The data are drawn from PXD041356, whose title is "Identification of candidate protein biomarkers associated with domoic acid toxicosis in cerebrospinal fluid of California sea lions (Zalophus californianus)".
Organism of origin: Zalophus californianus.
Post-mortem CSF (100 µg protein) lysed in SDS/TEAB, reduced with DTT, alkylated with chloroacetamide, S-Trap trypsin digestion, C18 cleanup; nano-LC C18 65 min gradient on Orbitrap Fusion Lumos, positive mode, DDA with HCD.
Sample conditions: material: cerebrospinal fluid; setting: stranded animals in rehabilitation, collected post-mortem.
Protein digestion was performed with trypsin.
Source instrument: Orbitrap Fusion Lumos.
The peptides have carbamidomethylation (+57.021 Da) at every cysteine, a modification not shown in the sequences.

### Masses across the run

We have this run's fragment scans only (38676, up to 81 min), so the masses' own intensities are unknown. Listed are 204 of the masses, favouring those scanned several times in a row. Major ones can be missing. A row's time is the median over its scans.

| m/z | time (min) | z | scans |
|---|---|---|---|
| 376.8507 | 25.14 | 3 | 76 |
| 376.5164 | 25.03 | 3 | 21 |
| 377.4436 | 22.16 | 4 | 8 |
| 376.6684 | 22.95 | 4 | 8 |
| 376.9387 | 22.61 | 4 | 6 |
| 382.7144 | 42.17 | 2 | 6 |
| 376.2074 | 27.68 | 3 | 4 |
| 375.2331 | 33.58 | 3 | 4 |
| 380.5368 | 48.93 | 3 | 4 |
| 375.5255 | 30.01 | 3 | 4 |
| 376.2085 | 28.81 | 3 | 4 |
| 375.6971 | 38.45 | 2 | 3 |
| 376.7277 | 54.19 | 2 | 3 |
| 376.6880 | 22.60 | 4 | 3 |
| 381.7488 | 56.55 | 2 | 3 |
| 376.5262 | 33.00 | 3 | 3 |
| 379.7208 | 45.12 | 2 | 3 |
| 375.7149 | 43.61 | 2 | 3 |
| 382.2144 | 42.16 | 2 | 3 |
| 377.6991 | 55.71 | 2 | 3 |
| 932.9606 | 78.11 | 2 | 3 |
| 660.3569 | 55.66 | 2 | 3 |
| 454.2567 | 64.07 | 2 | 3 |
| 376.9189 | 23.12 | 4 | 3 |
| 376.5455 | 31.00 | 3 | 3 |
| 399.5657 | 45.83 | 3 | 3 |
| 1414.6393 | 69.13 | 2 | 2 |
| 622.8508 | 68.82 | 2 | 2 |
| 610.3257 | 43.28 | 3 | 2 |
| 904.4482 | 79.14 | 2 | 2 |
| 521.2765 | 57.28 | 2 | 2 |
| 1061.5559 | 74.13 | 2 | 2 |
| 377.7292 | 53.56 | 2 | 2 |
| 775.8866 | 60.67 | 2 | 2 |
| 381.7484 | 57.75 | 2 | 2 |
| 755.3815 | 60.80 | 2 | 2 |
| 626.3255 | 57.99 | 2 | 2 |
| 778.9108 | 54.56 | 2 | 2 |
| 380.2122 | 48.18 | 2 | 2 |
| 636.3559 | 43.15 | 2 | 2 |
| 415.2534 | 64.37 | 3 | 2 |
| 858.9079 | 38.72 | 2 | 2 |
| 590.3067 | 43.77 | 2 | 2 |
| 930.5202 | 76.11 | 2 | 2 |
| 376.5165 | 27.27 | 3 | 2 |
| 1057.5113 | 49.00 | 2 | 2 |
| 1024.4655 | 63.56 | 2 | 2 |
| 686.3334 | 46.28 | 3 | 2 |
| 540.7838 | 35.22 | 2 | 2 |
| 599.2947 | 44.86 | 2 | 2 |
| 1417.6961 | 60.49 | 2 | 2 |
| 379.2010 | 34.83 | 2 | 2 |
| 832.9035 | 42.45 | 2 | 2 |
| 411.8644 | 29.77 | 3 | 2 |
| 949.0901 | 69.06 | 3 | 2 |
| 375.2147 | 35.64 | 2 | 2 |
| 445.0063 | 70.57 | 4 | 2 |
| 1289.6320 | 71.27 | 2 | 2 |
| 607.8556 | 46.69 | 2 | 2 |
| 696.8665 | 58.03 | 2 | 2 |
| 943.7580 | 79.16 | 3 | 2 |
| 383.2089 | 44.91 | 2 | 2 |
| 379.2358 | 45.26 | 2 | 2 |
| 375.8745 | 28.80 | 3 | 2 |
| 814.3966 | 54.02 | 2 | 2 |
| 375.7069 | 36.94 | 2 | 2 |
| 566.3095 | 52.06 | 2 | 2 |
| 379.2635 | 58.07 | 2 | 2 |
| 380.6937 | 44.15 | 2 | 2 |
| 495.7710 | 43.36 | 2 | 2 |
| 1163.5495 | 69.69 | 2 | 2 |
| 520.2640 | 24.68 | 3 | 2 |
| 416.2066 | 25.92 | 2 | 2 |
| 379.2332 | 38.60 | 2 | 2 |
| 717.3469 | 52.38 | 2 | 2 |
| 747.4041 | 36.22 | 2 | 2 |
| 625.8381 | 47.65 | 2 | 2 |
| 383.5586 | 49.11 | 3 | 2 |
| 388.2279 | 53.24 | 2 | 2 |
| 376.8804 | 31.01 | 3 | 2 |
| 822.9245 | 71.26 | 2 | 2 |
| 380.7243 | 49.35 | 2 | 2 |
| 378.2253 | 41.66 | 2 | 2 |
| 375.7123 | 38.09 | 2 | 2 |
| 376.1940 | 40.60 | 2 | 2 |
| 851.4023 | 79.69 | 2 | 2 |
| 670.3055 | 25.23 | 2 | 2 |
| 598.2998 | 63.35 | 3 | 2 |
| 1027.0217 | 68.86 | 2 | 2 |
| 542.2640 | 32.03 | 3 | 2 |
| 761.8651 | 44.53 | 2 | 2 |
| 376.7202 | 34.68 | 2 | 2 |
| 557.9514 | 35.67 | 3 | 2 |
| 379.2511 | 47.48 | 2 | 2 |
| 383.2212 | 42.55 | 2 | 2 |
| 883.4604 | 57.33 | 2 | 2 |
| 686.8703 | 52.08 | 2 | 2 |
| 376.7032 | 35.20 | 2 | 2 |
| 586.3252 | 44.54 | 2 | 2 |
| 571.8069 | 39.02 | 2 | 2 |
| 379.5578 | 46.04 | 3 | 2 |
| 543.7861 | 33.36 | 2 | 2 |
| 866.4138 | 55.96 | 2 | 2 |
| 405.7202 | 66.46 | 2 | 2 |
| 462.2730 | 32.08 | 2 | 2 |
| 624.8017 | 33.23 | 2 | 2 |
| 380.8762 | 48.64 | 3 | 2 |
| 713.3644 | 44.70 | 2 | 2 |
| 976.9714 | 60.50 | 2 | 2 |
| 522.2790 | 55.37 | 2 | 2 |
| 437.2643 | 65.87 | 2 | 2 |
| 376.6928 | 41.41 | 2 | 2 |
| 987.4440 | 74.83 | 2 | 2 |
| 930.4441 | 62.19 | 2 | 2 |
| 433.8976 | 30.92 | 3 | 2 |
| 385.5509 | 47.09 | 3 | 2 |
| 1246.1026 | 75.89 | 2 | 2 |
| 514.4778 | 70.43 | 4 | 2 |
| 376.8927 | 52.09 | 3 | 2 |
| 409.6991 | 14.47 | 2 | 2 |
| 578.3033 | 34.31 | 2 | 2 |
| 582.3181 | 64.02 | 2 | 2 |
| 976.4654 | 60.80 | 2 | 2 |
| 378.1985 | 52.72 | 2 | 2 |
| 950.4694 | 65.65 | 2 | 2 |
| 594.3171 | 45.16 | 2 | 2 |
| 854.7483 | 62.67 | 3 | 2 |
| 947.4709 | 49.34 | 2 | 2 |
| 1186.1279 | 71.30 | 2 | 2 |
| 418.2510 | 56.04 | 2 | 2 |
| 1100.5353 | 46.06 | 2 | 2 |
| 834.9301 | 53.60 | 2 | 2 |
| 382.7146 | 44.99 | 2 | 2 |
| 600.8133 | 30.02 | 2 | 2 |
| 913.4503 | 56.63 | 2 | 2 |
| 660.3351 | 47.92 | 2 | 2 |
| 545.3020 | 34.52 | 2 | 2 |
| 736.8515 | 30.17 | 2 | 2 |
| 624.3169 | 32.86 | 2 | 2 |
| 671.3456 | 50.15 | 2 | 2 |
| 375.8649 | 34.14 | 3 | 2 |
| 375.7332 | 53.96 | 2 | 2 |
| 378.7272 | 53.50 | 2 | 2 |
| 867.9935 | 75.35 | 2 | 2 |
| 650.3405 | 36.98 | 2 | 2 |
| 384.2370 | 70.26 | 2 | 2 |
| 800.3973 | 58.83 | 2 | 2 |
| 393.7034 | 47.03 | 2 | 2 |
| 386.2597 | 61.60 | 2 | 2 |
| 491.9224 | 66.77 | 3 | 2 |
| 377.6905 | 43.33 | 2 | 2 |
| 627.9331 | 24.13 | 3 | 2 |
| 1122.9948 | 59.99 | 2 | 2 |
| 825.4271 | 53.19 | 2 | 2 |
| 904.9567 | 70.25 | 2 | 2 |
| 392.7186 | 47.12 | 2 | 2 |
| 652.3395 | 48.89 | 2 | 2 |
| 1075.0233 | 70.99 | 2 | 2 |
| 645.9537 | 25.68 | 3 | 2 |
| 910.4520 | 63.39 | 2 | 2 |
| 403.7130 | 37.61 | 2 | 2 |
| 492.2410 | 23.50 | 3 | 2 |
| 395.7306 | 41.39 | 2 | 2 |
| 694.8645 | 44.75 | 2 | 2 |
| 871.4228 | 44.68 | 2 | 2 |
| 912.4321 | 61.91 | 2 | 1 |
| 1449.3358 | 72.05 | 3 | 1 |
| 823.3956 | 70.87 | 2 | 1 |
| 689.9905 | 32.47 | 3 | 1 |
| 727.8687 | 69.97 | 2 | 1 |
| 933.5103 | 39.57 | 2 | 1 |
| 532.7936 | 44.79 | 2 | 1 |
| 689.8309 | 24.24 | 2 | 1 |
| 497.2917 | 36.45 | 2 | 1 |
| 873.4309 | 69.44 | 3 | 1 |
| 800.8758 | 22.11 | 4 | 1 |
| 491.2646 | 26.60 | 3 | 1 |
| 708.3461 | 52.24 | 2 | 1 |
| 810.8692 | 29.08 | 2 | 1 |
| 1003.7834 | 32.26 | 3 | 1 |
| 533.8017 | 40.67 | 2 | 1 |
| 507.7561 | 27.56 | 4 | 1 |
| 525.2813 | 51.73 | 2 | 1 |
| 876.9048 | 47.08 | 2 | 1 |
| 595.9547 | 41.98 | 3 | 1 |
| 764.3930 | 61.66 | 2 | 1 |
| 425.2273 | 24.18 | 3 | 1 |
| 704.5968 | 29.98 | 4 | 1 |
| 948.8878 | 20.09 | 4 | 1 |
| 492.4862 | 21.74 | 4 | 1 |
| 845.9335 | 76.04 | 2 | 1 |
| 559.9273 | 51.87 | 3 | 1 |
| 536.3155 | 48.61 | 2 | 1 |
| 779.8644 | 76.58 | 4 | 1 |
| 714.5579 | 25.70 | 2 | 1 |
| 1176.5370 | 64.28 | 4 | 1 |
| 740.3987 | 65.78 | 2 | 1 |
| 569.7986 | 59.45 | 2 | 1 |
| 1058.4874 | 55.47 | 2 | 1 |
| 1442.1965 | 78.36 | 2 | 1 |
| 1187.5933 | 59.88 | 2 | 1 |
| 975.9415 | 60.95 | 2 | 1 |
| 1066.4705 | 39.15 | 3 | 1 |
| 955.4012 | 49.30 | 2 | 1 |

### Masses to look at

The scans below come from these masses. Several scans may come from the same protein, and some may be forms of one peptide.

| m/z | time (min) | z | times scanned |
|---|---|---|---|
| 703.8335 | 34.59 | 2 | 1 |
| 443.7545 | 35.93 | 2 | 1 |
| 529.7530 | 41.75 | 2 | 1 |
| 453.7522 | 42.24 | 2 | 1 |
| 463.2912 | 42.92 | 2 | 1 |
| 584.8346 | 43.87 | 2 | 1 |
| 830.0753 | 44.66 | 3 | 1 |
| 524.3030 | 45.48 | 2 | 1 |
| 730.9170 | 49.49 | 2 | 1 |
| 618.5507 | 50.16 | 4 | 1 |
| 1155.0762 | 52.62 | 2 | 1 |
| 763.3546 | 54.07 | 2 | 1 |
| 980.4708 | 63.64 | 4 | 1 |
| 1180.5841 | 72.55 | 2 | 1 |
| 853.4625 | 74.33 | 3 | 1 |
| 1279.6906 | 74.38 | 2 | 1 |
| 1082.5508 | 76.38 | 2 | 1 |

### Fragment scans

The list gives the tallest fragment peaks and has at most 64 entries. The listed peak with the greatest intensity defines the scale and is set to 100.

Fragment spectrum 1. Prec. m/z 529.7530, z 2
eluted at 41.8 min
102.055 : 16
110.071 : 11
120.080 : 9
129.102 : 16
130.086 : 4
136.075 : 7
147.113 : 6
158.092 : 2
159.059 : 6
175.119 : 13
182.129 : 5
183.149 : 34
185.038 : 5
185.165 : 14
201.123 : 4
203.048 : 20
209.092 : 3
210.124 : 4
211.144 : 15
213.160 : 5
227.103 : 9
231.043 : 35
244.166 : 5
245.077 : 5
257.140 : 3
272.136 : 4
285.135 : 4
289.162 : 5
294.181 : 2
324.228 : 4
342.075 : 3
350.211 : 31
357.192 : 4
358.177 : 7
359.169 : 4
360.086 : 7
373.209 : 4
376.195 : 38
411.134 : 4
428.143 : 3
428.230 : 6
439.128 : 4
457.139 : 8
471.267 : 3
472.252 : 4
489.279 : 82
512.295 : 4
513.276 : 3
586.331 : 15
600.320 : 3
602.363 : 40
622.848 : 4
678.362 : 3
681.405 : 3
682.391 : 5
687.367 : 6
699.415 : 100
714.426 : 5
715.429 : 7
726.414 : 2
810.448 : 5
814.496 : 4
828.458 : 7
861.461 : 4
Ranked matches: none found

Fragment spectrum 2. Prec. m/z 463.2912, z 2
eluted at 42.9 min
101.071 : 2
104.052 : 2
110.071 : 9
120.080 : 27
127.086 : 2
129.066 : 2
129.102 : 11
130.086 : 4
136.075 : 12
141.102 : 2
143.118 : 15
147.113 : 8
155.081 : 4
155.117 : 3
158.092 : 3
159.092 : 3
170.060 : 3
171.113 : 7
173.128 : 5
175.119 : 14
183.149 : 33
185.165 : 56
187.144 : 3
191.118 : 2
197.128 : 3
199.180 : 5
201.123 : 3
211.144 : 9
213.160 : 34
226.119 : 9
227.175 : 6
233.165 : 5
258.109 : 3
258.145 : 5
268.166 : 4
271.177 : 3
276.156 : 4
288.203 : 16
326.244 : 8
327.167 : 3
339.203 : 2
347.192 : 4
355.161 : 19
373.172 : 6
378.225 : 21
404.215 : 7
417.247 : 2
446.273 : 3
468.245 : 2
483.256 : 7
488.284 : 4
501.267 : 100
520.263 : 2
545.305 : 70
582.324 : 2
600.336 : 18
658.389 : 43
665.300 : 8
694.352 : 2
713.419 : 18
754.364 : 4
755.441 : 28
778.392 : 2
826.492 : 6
Ranked matches:
#1 VLLVPGAEK, 0.99
Protein: Synaptic vesicle membrane protein VAT-1 homolog (VAT1, A0A6J2AVD9)
Interpreted peaks:
147.11 y1
276.16 y2
347.19 y3
404.22 y4
501.27 y5
600.34 y6
713.42 y7
213.16 b2
326.24 b3
129.10 y1-H2O
130.09 y1-NH3
258.15 y2-H2O
483.26 y5-H2O
582.32 y6-H2O
185.17 a2
226.12 int PGA
258.11 int GAE
355.16 int PGAE
Probably mixed in: VAPLGAELR/2 at m/z 463.28, with b2 171.11, y1 175.12, b3 268.17, y2 288.20, y3 417.25, y4 488.28, y5 545.31, y6 658.39, y7 755.44

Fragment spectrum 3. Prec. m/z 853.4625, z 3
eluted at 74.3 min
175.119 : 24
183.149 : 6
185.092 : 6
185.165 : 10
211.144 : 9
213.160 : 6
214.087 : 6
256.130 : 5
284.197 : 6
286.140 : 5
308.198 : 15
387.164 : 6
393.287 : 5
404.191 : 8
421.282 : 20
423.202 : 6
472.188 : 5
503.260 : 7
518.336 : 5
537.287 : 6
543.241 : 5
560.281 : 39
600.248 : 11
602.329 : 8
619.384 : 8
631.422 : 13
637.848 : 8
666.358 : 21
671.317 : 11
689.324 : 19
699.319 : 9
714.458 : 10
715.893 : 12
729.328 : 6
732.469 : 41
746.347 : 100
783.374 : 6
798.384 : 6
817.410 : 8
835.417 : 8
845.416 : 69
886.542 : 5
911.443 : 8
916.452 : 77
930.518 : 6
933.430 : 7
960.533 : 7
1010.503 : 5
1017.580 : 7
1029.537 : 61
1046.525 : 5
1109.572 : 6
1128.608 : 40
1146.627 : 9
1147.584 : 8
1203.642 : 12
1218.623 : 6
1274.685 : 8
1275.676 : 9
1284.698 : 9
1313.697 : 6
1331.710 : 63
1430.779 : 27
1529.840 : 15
Ranked matches:
#1 LPPLPLTPGMEGAGVVIAVGEGVNDR, 0.80
#2 PLPLPLTPGMEGAGVVIAVGEGVNDR, 0.15
The peaks leave doubt about the order of one residue pair.
Protein: Synaptic vesicle membrane protein VAT-1 homolog (VAT1, A0A6J2AVD9), if the peptide is right
Interpreted peaks (best match):
175.12 y1
404.19 y3
503.26 y4
560.28 y5
689.32 y6
746.35 y7
845.42 y8
916.45 y9
1029.54 y10
1128.61 y11
1284.70 y13
211.14 b2
308.20 b3
421.28 b4
518.34 b5
631.42 b6
732.47 b7
886.54 b9
1017.58 b10
1146.63 b11
1203.64 b12
1274.69 b13
1331.71 b14
1430.78 b15
1529.84 b16
387.16 y3-NH3
671.32 y6-H2O
714.46 b7-H2O
1313.70 b14-H2O
183.15 a2
393.29 a4
185.17 int VI-CO
213.16 int VI
256.13 int TPG
284.20 int VIA
286.14 int VGE
472.19 int PGMEG
619.38 int PPLPLT

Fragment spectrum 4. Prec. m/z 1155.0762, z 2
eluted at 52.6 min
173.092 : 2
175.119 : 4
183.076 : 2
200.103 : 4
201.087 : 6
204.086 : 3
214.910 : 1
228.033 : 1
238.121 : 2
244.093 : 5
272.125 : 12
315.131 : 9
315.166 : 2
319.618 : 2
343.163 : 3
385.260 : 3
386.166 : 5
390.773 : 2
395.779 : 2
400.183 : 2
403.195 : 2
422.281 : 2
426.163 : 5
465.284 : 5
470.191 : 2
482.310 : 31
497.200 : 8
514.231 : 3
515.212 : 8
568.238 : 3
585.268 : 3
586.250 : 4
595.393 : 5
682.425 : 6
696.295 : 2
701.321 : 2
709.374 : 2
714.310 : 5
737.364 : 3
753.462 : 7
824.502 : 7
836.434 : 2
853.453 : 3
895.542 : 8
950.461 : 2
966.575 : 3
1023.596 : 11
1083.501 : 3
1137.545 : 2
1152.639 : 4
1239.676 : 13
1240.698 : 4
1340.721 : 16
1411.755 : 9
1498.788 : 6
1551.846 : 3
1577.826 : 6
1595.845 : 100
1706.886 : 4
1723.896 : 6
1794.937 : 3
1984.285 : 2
Ranked matches:
#1 AEAAGDAQPSATSEGAAAASLPPLR, 0.99
Protein: Synaptic vesicle membrane protein VAT-1 homolog (VAT1, A0A6J2AVD9)
Interpreted peaks:
175.12 y1
385.26 y3
482.31 y4
595.39 y5
682.43 y6
753.46 y7
824.50 y8
895.54 y9
966.58 y10
1023.60 y11
1152.64 y12
1239.68 y13
1340.72 y14
1411.76 y15
1498.79 y16
1595.85 y17
1723.90 y18
1794.94 y19
201.09 b2
272.13 b3
343.16 b4
400.18 b5
515.21 b6
586.25 b7
714.31 b8
465.28 y4-NH3
1577.83 y17-H2O
1706.89 y18-NH3
853.45 y18-H2O^2+
183.08 b2-H2O
497.20 b6-H2O
568.24 b7-H2O
696.30 b8-H2O
173.09 a2
315.17 a4
200.10 int AQ
244.09 int AGD
315.13 int DAQ

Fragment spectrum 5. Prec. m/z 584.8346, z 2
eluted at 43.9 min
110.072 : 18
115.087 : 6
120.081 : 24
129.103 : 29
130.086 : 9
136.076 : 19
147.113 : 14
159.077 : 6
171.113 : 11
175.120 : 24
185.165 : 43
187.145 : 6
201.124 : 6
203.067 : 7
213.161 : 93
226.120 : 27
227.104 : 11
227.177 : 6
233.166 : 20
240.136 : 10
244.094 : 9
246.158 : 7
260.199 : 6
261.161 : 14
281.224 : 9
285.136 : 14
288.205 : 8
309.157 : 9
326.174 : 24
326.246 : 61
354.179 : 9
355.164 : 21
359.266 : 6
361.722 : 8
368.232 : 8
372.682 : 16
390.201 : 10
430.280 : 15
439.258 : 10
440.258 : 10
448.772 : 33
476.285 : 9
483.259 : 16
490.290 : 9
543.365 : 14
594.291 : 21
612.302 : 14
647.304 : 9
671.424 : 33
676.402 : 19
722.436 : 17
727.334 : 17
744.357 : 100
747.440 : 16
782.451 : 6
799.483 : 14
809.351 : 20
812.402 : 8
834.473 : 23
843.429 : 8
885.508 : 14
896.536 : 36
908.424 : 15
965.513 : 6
Compared with scan 2, the neutral mass is about 243.09 Da heavier. The peaks in common include scan 2's b2 and b3. Shifted by that mass: scan 2's y1 to 390.20 (y3 here), y4 to 647.30 (y6 here), y5 to 744.36 (y7 here), y6 to 843.43 (y8 here).
Ranked matches:
#1 VLLVPGAEKEN, 0.99
Protein: Synaptic vesicle membrane protein VAT-1 homolog (VAT1, A0A6J2AVD9)
Interpreted peaks:
390.20 y3
647.30 y6
744.36 y7
372.68 y7^2+
843.43 y8
213.16 b2
326.25 b3
244.09 y2-H2O
727.33 y7-NH3
185.17 a2
226.12 int PGA
355.16 int PGAE
483.26 int PGAEK
612.30 int PGAEKE

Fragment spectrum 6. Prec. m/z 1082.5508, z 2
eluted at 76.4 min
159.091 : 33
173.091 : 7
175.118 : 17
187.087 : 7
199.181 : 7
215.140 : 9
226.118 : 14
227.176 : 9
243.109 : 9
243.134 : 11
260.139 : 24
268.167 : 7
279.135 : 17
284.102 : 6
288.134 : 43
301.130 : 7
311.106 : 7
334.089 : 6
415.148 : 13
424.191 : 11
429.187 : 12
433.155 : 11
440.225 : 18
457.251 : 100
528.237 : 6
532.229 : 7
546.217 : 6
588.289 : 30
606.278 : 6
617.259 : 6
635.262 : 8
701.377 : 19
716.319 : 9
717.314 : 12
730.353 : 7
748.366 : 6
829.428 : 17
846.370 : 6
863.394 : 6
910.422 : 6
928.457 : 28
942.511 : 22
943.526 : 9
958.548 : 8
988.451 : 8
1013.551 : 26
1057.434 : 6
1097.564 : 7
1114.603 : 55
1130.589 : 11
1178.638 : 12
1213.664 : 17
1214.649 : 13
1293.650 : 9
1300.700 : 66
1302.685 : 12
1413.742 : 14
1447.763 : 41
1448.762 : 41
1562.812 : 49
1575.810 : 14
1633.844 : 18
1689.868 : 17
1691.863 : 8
Ranked matches:
#1 TWWNQFSVTALQLMPANR as its M+1 isotope, 0.99
Protein: Synaptic vesicle membrane protein VAT-1 homolog (VAT1, A0A6J2AVD9)
Interpreted peaks:
175.12 y1
457.25 y4
588.29 y5
701.38 y6
829.43 y7
942.51 y8
1013.55 y9
1114.60 y10
1213.66 y11
1300.70 y12
1447.76 y13
1689.87 y15
288.13 b2
716.32 b5
863.39 b6
1575.81 b13
440.23 y4-NH3
1097.56 y10-NH3
846.37 b6-NH3
260.14 a2
173.09 int TA
243.11 int NQ
301.13 int WN
429.19 int WNQ
159.09 imm(W)
1448.76 y13 M+1

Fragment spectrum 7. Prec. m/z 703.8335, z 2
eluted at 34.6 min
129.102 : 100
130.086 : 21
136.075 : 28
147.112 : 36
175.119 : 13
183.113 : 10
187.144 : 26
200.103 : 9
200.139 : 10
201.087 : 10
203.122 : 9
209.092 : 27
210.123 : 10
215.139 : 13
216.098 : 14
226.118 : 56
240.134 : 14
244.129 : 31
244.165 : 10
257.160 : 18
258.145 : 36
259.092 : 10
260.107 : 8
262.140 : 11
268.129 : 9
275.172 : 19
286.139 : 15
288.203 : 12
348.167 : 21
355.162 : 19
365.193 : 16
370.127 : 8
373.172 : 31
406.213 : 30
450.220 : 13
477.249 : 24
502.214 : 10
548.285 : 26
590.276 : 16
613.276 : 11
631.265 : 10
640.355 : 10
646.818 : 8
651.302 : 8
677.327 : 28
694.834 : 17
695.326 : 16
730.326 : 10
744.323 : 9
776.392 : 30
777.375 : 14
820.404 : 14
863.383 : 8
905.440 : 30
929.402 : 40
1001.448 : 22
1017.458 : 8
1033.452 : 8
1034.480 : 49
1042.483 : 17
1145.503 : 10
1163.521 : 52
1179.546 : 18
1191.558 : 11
Ranked matches:
#1 DKEEEVEAAMQK, 0.90
Protein: Serine/threonine-protein kinase MRCK beta (CDC42BPB, A0A6J2B1Y6)
Interpreted peaks:
147.11 y1
275.17 y2
406.21 y3
477.25 y4
548.29 y5
677.33 y6
776.39 y7
905.44 y8
1034.48 y9
1163.52 y10
244.13 b2
373.17 b3
502.21 b4
631.27 b5
730.33 b6
1001.45 b9
129.10 y1-H2O
130.09 y1-NH3
257.16 y2-H2O
258.15 y2-NH3
1017.46 y9-NH3
1145.50 y10-H2O
226.12 b2-H2O
355.16 b3-H2O
201.09 int EA
259.09 int EE
260.11 int MQ

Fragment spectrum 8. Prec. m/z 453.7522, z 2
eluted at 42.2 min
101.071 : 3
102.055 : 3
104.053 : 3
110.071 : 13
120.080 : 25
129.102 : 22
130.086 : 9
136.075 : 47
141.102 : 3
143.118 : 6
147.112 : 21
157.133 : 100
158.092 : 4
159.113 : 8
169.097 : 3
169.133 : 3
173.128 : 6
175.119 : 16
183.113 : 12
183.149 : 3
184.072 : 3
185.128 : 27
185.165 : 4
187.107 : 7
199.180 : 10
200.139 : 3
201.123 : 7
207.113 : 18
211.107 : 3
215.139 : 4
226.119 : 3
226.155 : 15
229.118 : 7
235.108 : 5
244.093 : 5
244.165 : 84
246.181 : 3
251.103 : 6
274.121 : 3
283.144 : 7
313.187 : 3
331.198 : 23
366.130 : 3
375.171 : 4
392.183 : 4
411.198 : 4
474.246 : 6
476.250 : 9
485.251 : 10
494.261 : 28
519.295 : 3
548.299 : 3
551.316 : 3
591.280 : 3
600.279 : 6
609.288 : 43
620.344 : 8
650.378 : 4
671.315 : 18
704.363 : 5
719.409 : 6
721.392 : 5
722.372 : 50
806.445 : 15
Ranked matches:
#1 ALIDYSPK, 0.99
Protein: NADH dehydrogenase [ubiquinone] 1 beta subcomplex subunit 5, mitochondrial (NDUFB5, A0A6J2CES7)
Interpreted peaks:
147.11 y1
244.17 y2
331.20 y3
494.26 y4
609.29 y5
722.37 y6
185.13 b2
129.10 y1-H2O
130.09 y1-NH3
226.16 y2-H2O
313.19 y3-H2O
476.25 y4-H2O
591.28 y5-H2O
704.36 y6-H2O
157.13 a2
201.12 int ID-CO
229.12 int ID
251.10 int YS
366.13 int DYS
392.18 int IDY
136.08 imm(Y)

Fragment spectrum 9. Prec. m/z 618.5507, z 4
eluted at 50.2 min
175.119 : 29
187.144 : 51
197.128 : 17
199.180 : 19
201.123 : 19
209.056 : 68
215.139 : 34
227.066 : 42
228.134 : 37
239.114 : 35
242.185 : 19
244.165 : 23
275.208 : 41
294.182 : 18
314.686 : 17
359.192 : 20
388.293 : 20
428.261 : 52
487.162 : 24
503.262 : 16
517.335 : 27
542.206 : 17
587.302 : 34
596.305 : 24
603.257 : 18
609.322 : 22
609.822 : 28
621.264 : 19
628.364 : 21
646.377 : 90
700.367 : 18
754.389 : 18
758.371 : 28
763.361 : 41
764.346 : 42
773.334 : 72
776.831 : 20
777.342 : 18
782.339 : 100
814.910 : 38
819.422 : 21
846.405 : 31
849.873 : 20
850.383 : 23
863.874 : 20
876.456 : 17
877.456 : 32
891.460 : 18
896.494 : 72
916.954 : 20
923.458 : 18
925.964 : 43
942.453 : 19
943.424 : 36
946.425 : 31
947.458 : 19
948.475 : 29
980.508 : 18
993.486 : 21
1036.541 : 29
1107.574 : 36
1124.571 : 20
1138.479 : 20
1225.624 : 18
Ranked matches:
#1 EN[Ammonia-loss]GVTHPIDYHTTDYVEEIKK, 0.75
Protein: Synaptic vesicle membrane protein VAT-1 homolog (VAT1, A0A6J2AVD9), if the peptide is right
Interpreted peaks:
275.21 y2
388.29 y3
517.34 y4
646.38 y5
1225.62 y10
925.96 y15^2+
227.07 b2
621.26 b6
946.43 b9
782.34 b14^2+
863.87 b15^2+
628.36 y5-H2O
314.69 y5-H2O^2+
503.26 y8-H2O^2+
916.95 y15-H2O^2+
209.06 b2-H2O
603.26 b6-H2O
773.33 b14-H2O^2+

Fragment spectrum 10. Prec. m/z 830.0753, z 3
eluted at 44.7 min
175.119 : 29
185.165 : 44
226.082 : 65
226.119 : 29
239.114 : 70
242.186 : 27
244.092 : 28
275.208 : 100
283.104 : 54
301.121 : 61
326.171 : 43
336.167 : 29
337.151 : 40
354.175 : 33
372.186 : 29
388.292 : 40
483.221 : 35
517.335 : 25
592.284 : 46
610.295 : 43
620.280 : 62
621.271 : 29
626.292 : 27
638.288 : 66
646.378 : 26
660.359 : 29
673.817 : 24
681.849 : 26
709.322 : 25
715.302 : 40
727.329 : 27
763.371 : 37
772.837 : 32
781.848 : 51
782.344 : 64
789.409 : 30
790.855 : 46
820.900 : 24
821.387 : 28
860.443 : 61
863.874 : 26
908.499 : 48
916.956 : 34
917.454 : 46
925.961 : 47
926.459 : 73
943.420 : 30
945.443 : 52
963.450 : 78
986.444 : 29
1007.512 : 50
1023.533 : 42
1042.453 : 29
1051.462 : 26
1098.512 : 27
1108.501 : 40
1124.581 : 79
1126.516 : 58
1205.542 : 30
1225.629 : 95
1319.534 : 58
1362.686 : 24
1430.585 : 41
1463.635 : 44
Ranked matches:
#1 ENGVTHPIDYHTTDYVEEIKK, 0.99
Protein: Synaptic vesicle membrane protein VAT-1 homolog (VAT1, A0A6J2AVD9)
Interpreted peaks:
275.21 y2
388.29 y3
517.34 y4
646.38 y5
908.50 y7
1023.53 y8
1124.58 y9
1225.63 y10
1362.69 y11
681.85 y11^2+
763.37 y12^2+
820.90 y13^2+
925.96 y15^2+
244.09 b2
638.29 b6
963.45 b9
1126.52 b10
790.86 b14^2+
986.44 b17^2+
916.96 y15-H2O^2+
917.45 y15-NH3^2+
226.08 b2-H2O
283.10 b3-H2O
483.22 b5-H2O
620.28 b6-H2O
945.44 b9-H2O
1108.50 b10-H2O
673.82 b12-H2O^2+
781.85 b14-H2O^2+
782.34 b14-NH3^2+
863.87 b15-NH3^2+
1042.45 b18-NH3^2+
610.30 a6
1098.51 a10
239.11 int TH
242.19 int IK
326.17 int PID
336.17 int THP
372.19 int NGVT
626.29 int PIDYH
926.46 y15^2+ M+1

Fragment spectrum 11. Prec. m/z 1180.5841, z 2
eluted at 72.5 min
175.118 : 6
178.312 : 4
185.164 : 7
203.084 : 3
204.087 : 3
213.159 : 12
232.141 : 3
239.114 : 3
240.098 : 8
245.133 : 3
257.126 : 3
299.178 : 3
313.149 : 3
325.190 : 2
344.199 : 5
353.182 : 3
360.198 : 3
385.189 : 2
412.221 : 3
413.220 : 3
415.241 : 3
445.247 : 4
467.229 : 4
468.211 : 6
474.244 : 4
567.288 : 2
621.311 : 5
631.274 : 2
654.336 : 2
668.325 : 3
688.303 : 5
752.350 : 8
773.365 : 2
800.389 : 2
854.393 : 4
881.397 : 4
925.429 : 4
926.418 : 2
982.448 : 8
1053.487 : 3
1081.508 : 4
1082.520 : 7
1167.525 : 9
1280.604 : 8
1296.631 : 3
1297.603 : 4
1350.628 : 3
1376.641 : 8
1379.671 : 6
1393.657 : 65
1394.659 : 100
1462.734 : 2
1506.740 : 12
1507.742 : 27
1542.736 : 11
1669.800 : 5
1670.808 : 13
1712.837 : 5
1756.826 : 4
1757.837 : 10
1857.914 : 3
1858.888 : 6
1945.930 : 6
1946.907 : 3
Ranked matches:
#1 QQLDYGIYVINQAGETMFNR, 0.90
Protein: Beta-1,4-galactosyltransferase (B4GALT1, A0A6J2EUT9)
Interpreted peaks:
175.12 y1
668.33 y5
854.39 y7
925.43 y8
1053.49 y9
1167.53 y10
1280.60 y11
1379.67 y12
1542.74 y13
1712.84 y15
257.13 b2
1506.74 b13
1857.91 y16-H2O
1858.89 y16-NH3
239.11 b2-H2O
240.10 b2-NH3
353.18 b3-NH3
467.23 b4-H2O
468.21 b4-NH3
631.27 b5-NH3
688.30 b6-NH3
800.39 b7-H2O
Probably mixed in: VLMASTSYLPSQVTEMFNQGR/2 at m/z 1180.08, with b2 213.16, y2 232.14, b3 344.20, y3 360.20, b4 415.24, y4 474.24, y5 621.31, y6 752.35, y7 881.40, y8 982.45, y9 1081.51, y12 1393.66, y14 1669.80, y15 1756.83

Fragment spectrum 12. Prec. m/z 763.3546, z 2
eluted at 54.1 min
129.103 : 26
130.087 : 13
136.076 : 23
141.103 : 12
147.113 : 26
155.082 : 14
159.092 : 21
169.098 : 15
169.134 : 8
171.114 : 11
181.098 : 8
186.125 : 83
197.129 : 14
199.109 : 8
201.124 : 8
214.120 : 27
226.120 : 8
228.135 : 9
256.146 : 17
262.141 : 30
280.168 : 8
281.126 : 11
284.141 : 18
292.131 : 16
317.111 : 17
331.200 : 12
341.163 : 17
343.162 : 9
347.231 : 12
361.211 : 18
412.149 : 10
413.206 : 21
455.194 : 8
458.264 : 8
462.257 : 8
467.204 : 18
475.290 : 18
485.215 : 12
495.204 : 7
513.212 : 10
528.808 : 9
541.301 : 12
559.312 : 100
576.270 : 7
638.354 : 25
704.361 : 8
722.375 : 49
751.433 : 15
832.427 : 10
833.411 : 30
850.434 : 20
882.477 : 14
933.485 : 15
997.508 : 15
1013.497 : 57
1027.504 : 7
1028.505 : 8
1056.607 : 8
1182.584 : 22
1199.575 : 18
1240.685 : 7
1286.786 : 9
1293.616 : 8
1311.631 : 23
Ranked matches:
#1 GDGPWYQYPTVDK, 0.99
Protein: NADH dehydrogenase [ubiquinone] 1 beta subcomplex subunit 5, mitochondrial (NDUFB5, A0A6J2CES7)
Interpreted peaks:
147.11 y1
262.14 y2
361.21 y3
462.26 y4
559.31 y5
722.38 y6
850.43 y7
1013.50 y8
1199.58 y9
513.21 b5
129.10 y1-H2O
130.09 y1-NH3
541.30 y5-H2O
704.36 y6-H2O
832.43 y7-H2O
833.41 y7-NH3
495.20 b5-H2O
485.22 a5
155.08 int GP
171.11 int PT-CO
181.10 int PT-H2O
199.11 int PT
201.12 int TV
256.15 int PW-CO
284.14 int PW
292.13 int YQ
341.16 int GPW
413.21 int PTVD
455.19 int YQY
136.08 imm(Y)
159.09 imm(W)
Probably mixed in: NVEGQDMLYQSLK/2 at m/z 762.87, with b2 214.12, b3 343.16, y3 347.23, y4 475.29, y5 638.35, y6 751.43, y7 882.48, y8 997.51, y10 1182.58, y11 1311.63

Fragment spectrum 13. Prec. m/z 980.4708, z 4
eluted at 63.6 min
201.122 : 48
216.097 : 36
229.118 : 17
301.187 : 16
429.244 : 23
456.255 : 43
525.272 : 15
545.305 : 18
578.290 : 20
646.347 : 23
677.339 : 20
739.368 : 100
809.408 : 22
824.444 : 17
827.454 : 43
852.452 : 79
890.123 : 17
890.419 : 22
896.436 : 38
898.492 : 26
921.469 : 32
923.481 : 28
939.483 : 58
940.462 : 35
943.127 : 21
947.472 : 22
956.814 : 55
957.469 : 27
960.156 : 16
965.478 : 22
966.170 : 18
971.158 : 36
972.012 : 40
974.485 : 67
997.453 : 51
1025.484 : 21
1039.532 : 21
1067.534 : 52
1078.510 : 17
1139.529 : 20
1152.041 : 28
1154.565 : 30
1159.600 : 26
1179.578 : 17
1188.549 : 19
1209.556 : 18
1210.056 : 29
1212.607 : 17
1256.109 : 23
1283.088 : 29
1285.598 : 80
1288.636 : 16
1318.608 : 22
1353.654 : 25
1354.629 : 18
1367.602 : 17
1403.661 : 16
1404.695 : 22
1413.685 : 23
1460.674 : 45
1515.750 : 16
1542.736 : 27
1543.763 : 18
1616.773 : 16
Ranked matches:
#1 DLARPGEISQSQAFDFEFTHVEKPYESYTGQNVK as its M+1 isotope, 0.90
#2 DLARPGEISQSQ[Deamidated]AFDFEFTHVEKPYESYTGQNVK, 0.05
Deamidation and a 13C precursor both add about 1 Da.
Protein: Vacuolar protein sorting-associated protein 26B isoform X2 (VPS26B, A0A6J2BTM8)
Interpreted peaks (best match):
545.31 y5
646.35 y6
809.41 y7
896.44 y8
1025.48 y9
1188.55 y10
1285.60 y11
1413.69 y12
1542.74 y13
940.46 y16^2+
1078.51 y18^2+
1152.04 y19^2+
1209.56 y20^2+
1283.09 y21^2+
1318.61 y22^2+
229.12 b2
456.26 b4
739.37 b7
852.45 b8
939.48 b9
1067.53 b10
1154.57 b11
1353.65 b13
677.34 b13^2+
921.47 b9-H2O
525.27 b10-H2O^2+
201.12 a2
216.10 int SQ
1210.06 y20^2+ M+1

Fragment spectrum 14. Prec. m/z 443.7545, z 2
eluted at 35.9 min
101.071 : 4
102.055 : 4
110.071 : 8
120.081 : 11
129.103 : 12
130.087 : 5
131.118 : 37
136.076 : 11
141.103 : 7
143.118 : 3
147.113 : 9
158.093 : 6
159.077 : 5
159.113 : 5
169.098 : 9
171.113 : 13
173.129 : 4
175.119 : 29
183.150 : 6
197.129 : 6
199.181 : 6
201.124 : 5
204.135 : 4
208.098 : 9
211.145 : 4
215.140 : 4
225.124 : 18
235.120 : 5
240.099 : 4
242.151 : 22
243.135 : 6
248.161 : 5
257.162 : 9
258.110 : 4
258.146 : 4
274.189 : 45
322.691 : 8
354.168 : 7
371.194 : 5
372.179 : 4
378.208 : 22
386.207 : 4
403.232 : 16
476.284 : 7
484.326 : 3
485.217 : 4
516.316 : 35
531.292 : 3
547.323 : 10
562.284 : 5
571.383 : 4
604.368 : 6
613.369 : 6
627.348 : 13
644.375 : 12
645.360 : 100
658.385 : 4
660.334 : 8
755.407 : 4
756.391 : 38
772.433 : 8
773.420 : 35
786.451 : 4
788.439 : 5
Ranked matches:
#1 LQELEVR, 0.99
Protein: NADH dehydrogenase [ubiquinone] 1 beta subcomplex subunit 5, mitochondrial (NDUFB5, A0A6J2CES7)
Interpreted peaks:
175.12 y1
274.19 y2
403.23 y3
516.32 y4
645.36 y5
773.42 y6
242.15 b2
371.19 b3
158.09 y1-NH3
257.16 y2-NH3
386.21 y3-NH3
627.35 y5-H2O
755.41 y6-H2O
756.39 y6-NH3
378.21 y6-H2O^2+
225.12 b2-NH3
354.17 b3-NH3
215.14 int EL-CO
240.10 int QE-H2O
243.14 int EL
258.11 int QE
372.18 int ELE
101.07 imm(Q)
102.06 imm(E)

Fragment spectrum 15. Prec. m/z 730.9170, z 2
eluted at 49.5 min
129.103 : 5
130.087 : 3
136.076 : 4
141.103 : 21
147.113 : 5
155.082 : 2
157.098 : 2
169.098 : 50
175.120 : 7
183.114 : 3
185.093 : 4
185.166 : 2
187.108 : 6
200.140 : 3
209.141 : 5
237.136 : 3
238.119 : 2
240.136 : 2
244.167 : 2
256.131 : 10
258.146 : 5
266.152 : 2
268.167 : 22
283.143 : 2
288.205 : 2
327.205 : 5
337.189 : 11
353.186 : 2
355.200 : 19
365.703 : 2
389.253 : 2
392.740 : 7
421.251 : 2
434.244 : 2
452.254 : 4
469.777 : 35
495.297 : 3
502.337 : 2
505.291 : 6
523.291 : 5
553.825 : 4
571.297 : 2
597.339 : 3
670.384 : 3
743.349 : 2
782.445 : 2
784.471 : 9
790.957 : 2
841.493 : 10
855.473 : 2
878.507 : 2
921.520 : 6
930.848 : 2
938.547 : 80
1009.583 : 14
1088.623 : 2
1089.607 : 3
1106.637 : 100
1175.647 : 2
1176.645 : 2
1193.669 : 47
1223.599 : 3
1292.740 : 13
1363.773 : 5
Ranked matches:
#1 PAVSPAPGPGQLTLR, 0.99
Protein: Synaptic vesicle membrane protein VAT-1 homolog (VAT1, A0A6J2AVD9)
Interpreted peaks:
175.12 y1
288.21 y2
389.25 y3
502.34 y4
784.47 y7
392.74 y7^2+
841.49 y8
421.25 y8^2+
938.55 y9
469.78 y9^2+
1009.58 y10
505.29 y10^2+
1106.64 y11
553.83 y11^2+
1193.67 y12
597.34 y12^2+
1292.74 y13
1363.77 y14
169.10 b2
268.17 b3
355.20 b4
452.25 b5
523.29 b6
921.52 y9-NH3
1088.62 y11-H2O
1089.61 y11-NH3
1176.65 y12-NH3
337.19 b4-H2O
434.24 b5-H2O
141.10 a2
327.21 a4
495.30 a6
155.08 int PG
157.10 int SP-CO
185.09 int SP
187.11 int VS
238.12 int SPA-H2O
240.14 int AVS-H2O
256.13 int SPA
258.15 int AVS
266.15 int PAP
283.14 int PGQ
353.19 int SPAP

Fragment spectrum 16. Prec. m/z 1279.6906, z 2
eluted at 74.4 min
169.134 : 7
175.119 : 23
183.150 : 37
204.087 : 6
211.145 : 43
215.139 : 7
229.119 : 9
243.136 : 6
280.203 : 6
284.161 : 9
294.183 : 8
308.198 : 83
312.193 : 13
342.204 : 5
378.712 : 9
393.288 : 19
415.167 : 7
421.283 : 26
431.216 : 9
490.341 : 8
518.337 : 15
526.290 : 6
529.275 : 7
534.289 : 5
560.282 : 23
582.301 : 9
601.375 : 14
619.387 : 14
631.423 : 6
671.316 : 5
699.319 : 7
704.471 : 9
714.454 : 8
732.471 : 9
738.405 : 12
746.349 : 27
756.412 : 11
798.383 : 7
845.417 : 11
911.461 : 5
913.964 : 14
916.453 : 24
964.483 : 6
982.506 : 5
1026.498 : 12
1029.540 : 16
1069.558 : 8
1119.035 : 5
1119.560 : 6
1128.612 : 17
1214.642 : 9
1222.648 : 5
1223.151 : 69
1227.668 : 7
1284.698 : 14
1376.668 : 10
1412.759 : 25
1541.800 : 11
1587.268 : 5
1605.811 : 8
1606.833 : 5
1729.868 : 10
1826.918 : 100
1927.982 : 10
Ranked matches:
#1 LPPLPLTPGMEGAGVVIAVGEGVNDR, 0.99
Protein: Synaptic vesicle membrane protein VAT-1 homolog (VAT1, A0A6J2AVD9)
Interpreted peaks:
175.12 y1
560.28 y5
746.35 y7
845.42 y8
916.45 y9
1029.54 y10
1128.61 y11
1227.67 y12
1284.70 y13
1412.76 y15
1541.80 y16
1729.87 y18
1826.92 y19
913.96 y19^2+
1927.98 y20
964.48 y20^2+
1069.56 y22^2+
1223.15 y25^2+
211.15 b2
308.20 b3
421.28 b4
518.34 b5
631.42 b6
732.47 b7
671.32 y6-H2O
1214.64 y25-NH3^2+
714.45 b7-H2O
183.15 a2
280.20 a3
393.29 a4
490.34 a5
704.47 a7
215.14 int LT
294.18 int PLT-H2O
312.19 int PLT
415.17 int PGME
619.39 int PPLPLT

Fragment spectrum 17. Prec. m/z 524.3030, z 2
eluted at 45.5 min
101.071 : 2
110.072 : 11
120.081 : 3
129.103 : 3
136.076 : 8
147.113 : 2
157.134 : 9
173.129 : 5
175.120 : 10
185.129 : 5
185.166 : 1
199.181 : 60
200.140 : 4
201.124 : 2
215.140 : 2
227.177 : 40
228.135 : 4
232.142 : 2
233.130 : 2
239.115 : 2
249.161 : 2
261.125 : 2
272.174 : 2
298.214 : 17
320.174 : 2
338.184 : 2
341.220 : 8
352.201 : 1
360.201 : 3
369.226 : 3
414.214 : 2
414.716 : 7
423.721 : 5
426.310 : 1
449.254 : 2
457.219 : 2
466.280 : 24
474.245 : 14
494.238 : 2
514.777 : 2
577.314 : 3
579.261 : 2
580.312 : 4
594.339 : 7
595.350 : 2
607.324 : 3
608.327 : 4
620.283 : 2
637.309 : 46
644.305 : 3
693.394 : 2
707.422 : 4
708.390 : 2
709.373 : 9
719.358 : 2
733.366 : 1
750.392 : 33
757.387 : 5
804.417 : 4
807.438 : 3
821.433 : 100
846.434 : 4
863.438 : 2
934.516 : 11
Ranked matches:
#1 LLALYNQGR, 0.99
Protein: Synaptic vesicle membrane protein VAT-1 homolog (VAT1, A0A6J2AVD9)
Interpreted peaks:
175.12 y1
232.14 y2
360.20 y3
474.25 y4
637.31 y5
750.39 y6
821.43 y7
934.52 y8
227.18 b2
298.21 b3
457.22 y4-NH3
620.28 y5-NH3
733.37 y6-NH3
199.18 a2
157.13 int LA-CO
185.13 int LA
101.07 imm(Q)
136.08 imm(Y)

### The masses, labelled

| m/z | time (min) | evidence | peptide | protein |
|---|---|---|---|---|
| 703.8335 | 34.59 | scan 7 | DKEEEVEAAMQK | CDC42BPB |
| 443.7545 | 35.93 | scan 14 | LQELEVR | NDUFB5 |
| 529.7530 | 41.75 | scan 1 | unknown | - |
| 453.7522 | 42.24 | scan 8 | ALIDYSPK | NDUFB5 |
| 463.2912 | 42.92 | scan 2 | VLLVPGAEK | VAT1 |
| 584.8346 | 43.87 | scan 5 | VLLVPGAEKEN | VAT1 |
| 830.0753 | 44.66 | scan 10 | ENGVTHPIDYHTTDYVEEIKK | VAT1 |
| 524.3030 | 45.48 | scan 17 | LLALYNQGR | VAT1 |
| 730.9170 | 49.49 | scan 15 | PAVSPAPGPGQLTLR | VAT1 |
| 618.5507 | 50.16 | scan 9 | EN[Ammonia-loss]GVTHPIDYHTTDYVEEIKK (uncertain) | VAT1, if the peptide is right |
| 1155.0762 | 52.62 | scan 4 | AEAAGDAQPSATSEGAAAASLPPLR | VAT1 |
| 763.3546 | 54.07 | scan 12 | GDGPWYQYPTVDK | NDUFB5 |
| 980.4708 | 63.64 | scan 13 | DLARPGEISQSQAFDFEFTHVEKPYESYTGQNVK as its M+1 isotope | VPS26B |
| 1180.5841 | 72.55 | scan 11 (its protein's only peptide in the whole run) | QQLDYGIYVINQAGETMFNR | B4GALT1 (rests on one peptide) |
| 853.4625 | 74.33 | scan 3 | LPPLPLTPGMEGAGVVIAVGEGVNDR (uncertain) | VAT1, if the peptide is right |
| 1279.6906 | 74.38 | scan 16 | LPPLPLTPGMEGAGVVIAVGEGVNDR | VAT1 |
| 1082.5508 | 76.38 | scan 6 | TWWNQFSVTALQLMPANR as its M+1 isotope | VAT1 |

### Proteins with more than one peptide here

- Scans 2, 4, 5, 6, 10, 15, 16 and 17: 8 peptides of Synaptic vesicle membrane protein VAT-1 homolog (VAT1, A0A6J2AVD9). These scans cover residues 32-56, 75-89, 110-135, 238-258, 311-328, 352-360 and 390-400 of its 400 residues. Scans 3 and 9 may belong here too.
- Scans 8, 12 and 14: 3 peptides of NADH dehydrogenase [ubiquinone] 1 beta subcomplex subunit 5, mitochondrial (NDUFB5, A0A6J2CES7). These scans cover residues 151-157 and 164-184 of its 189 residues.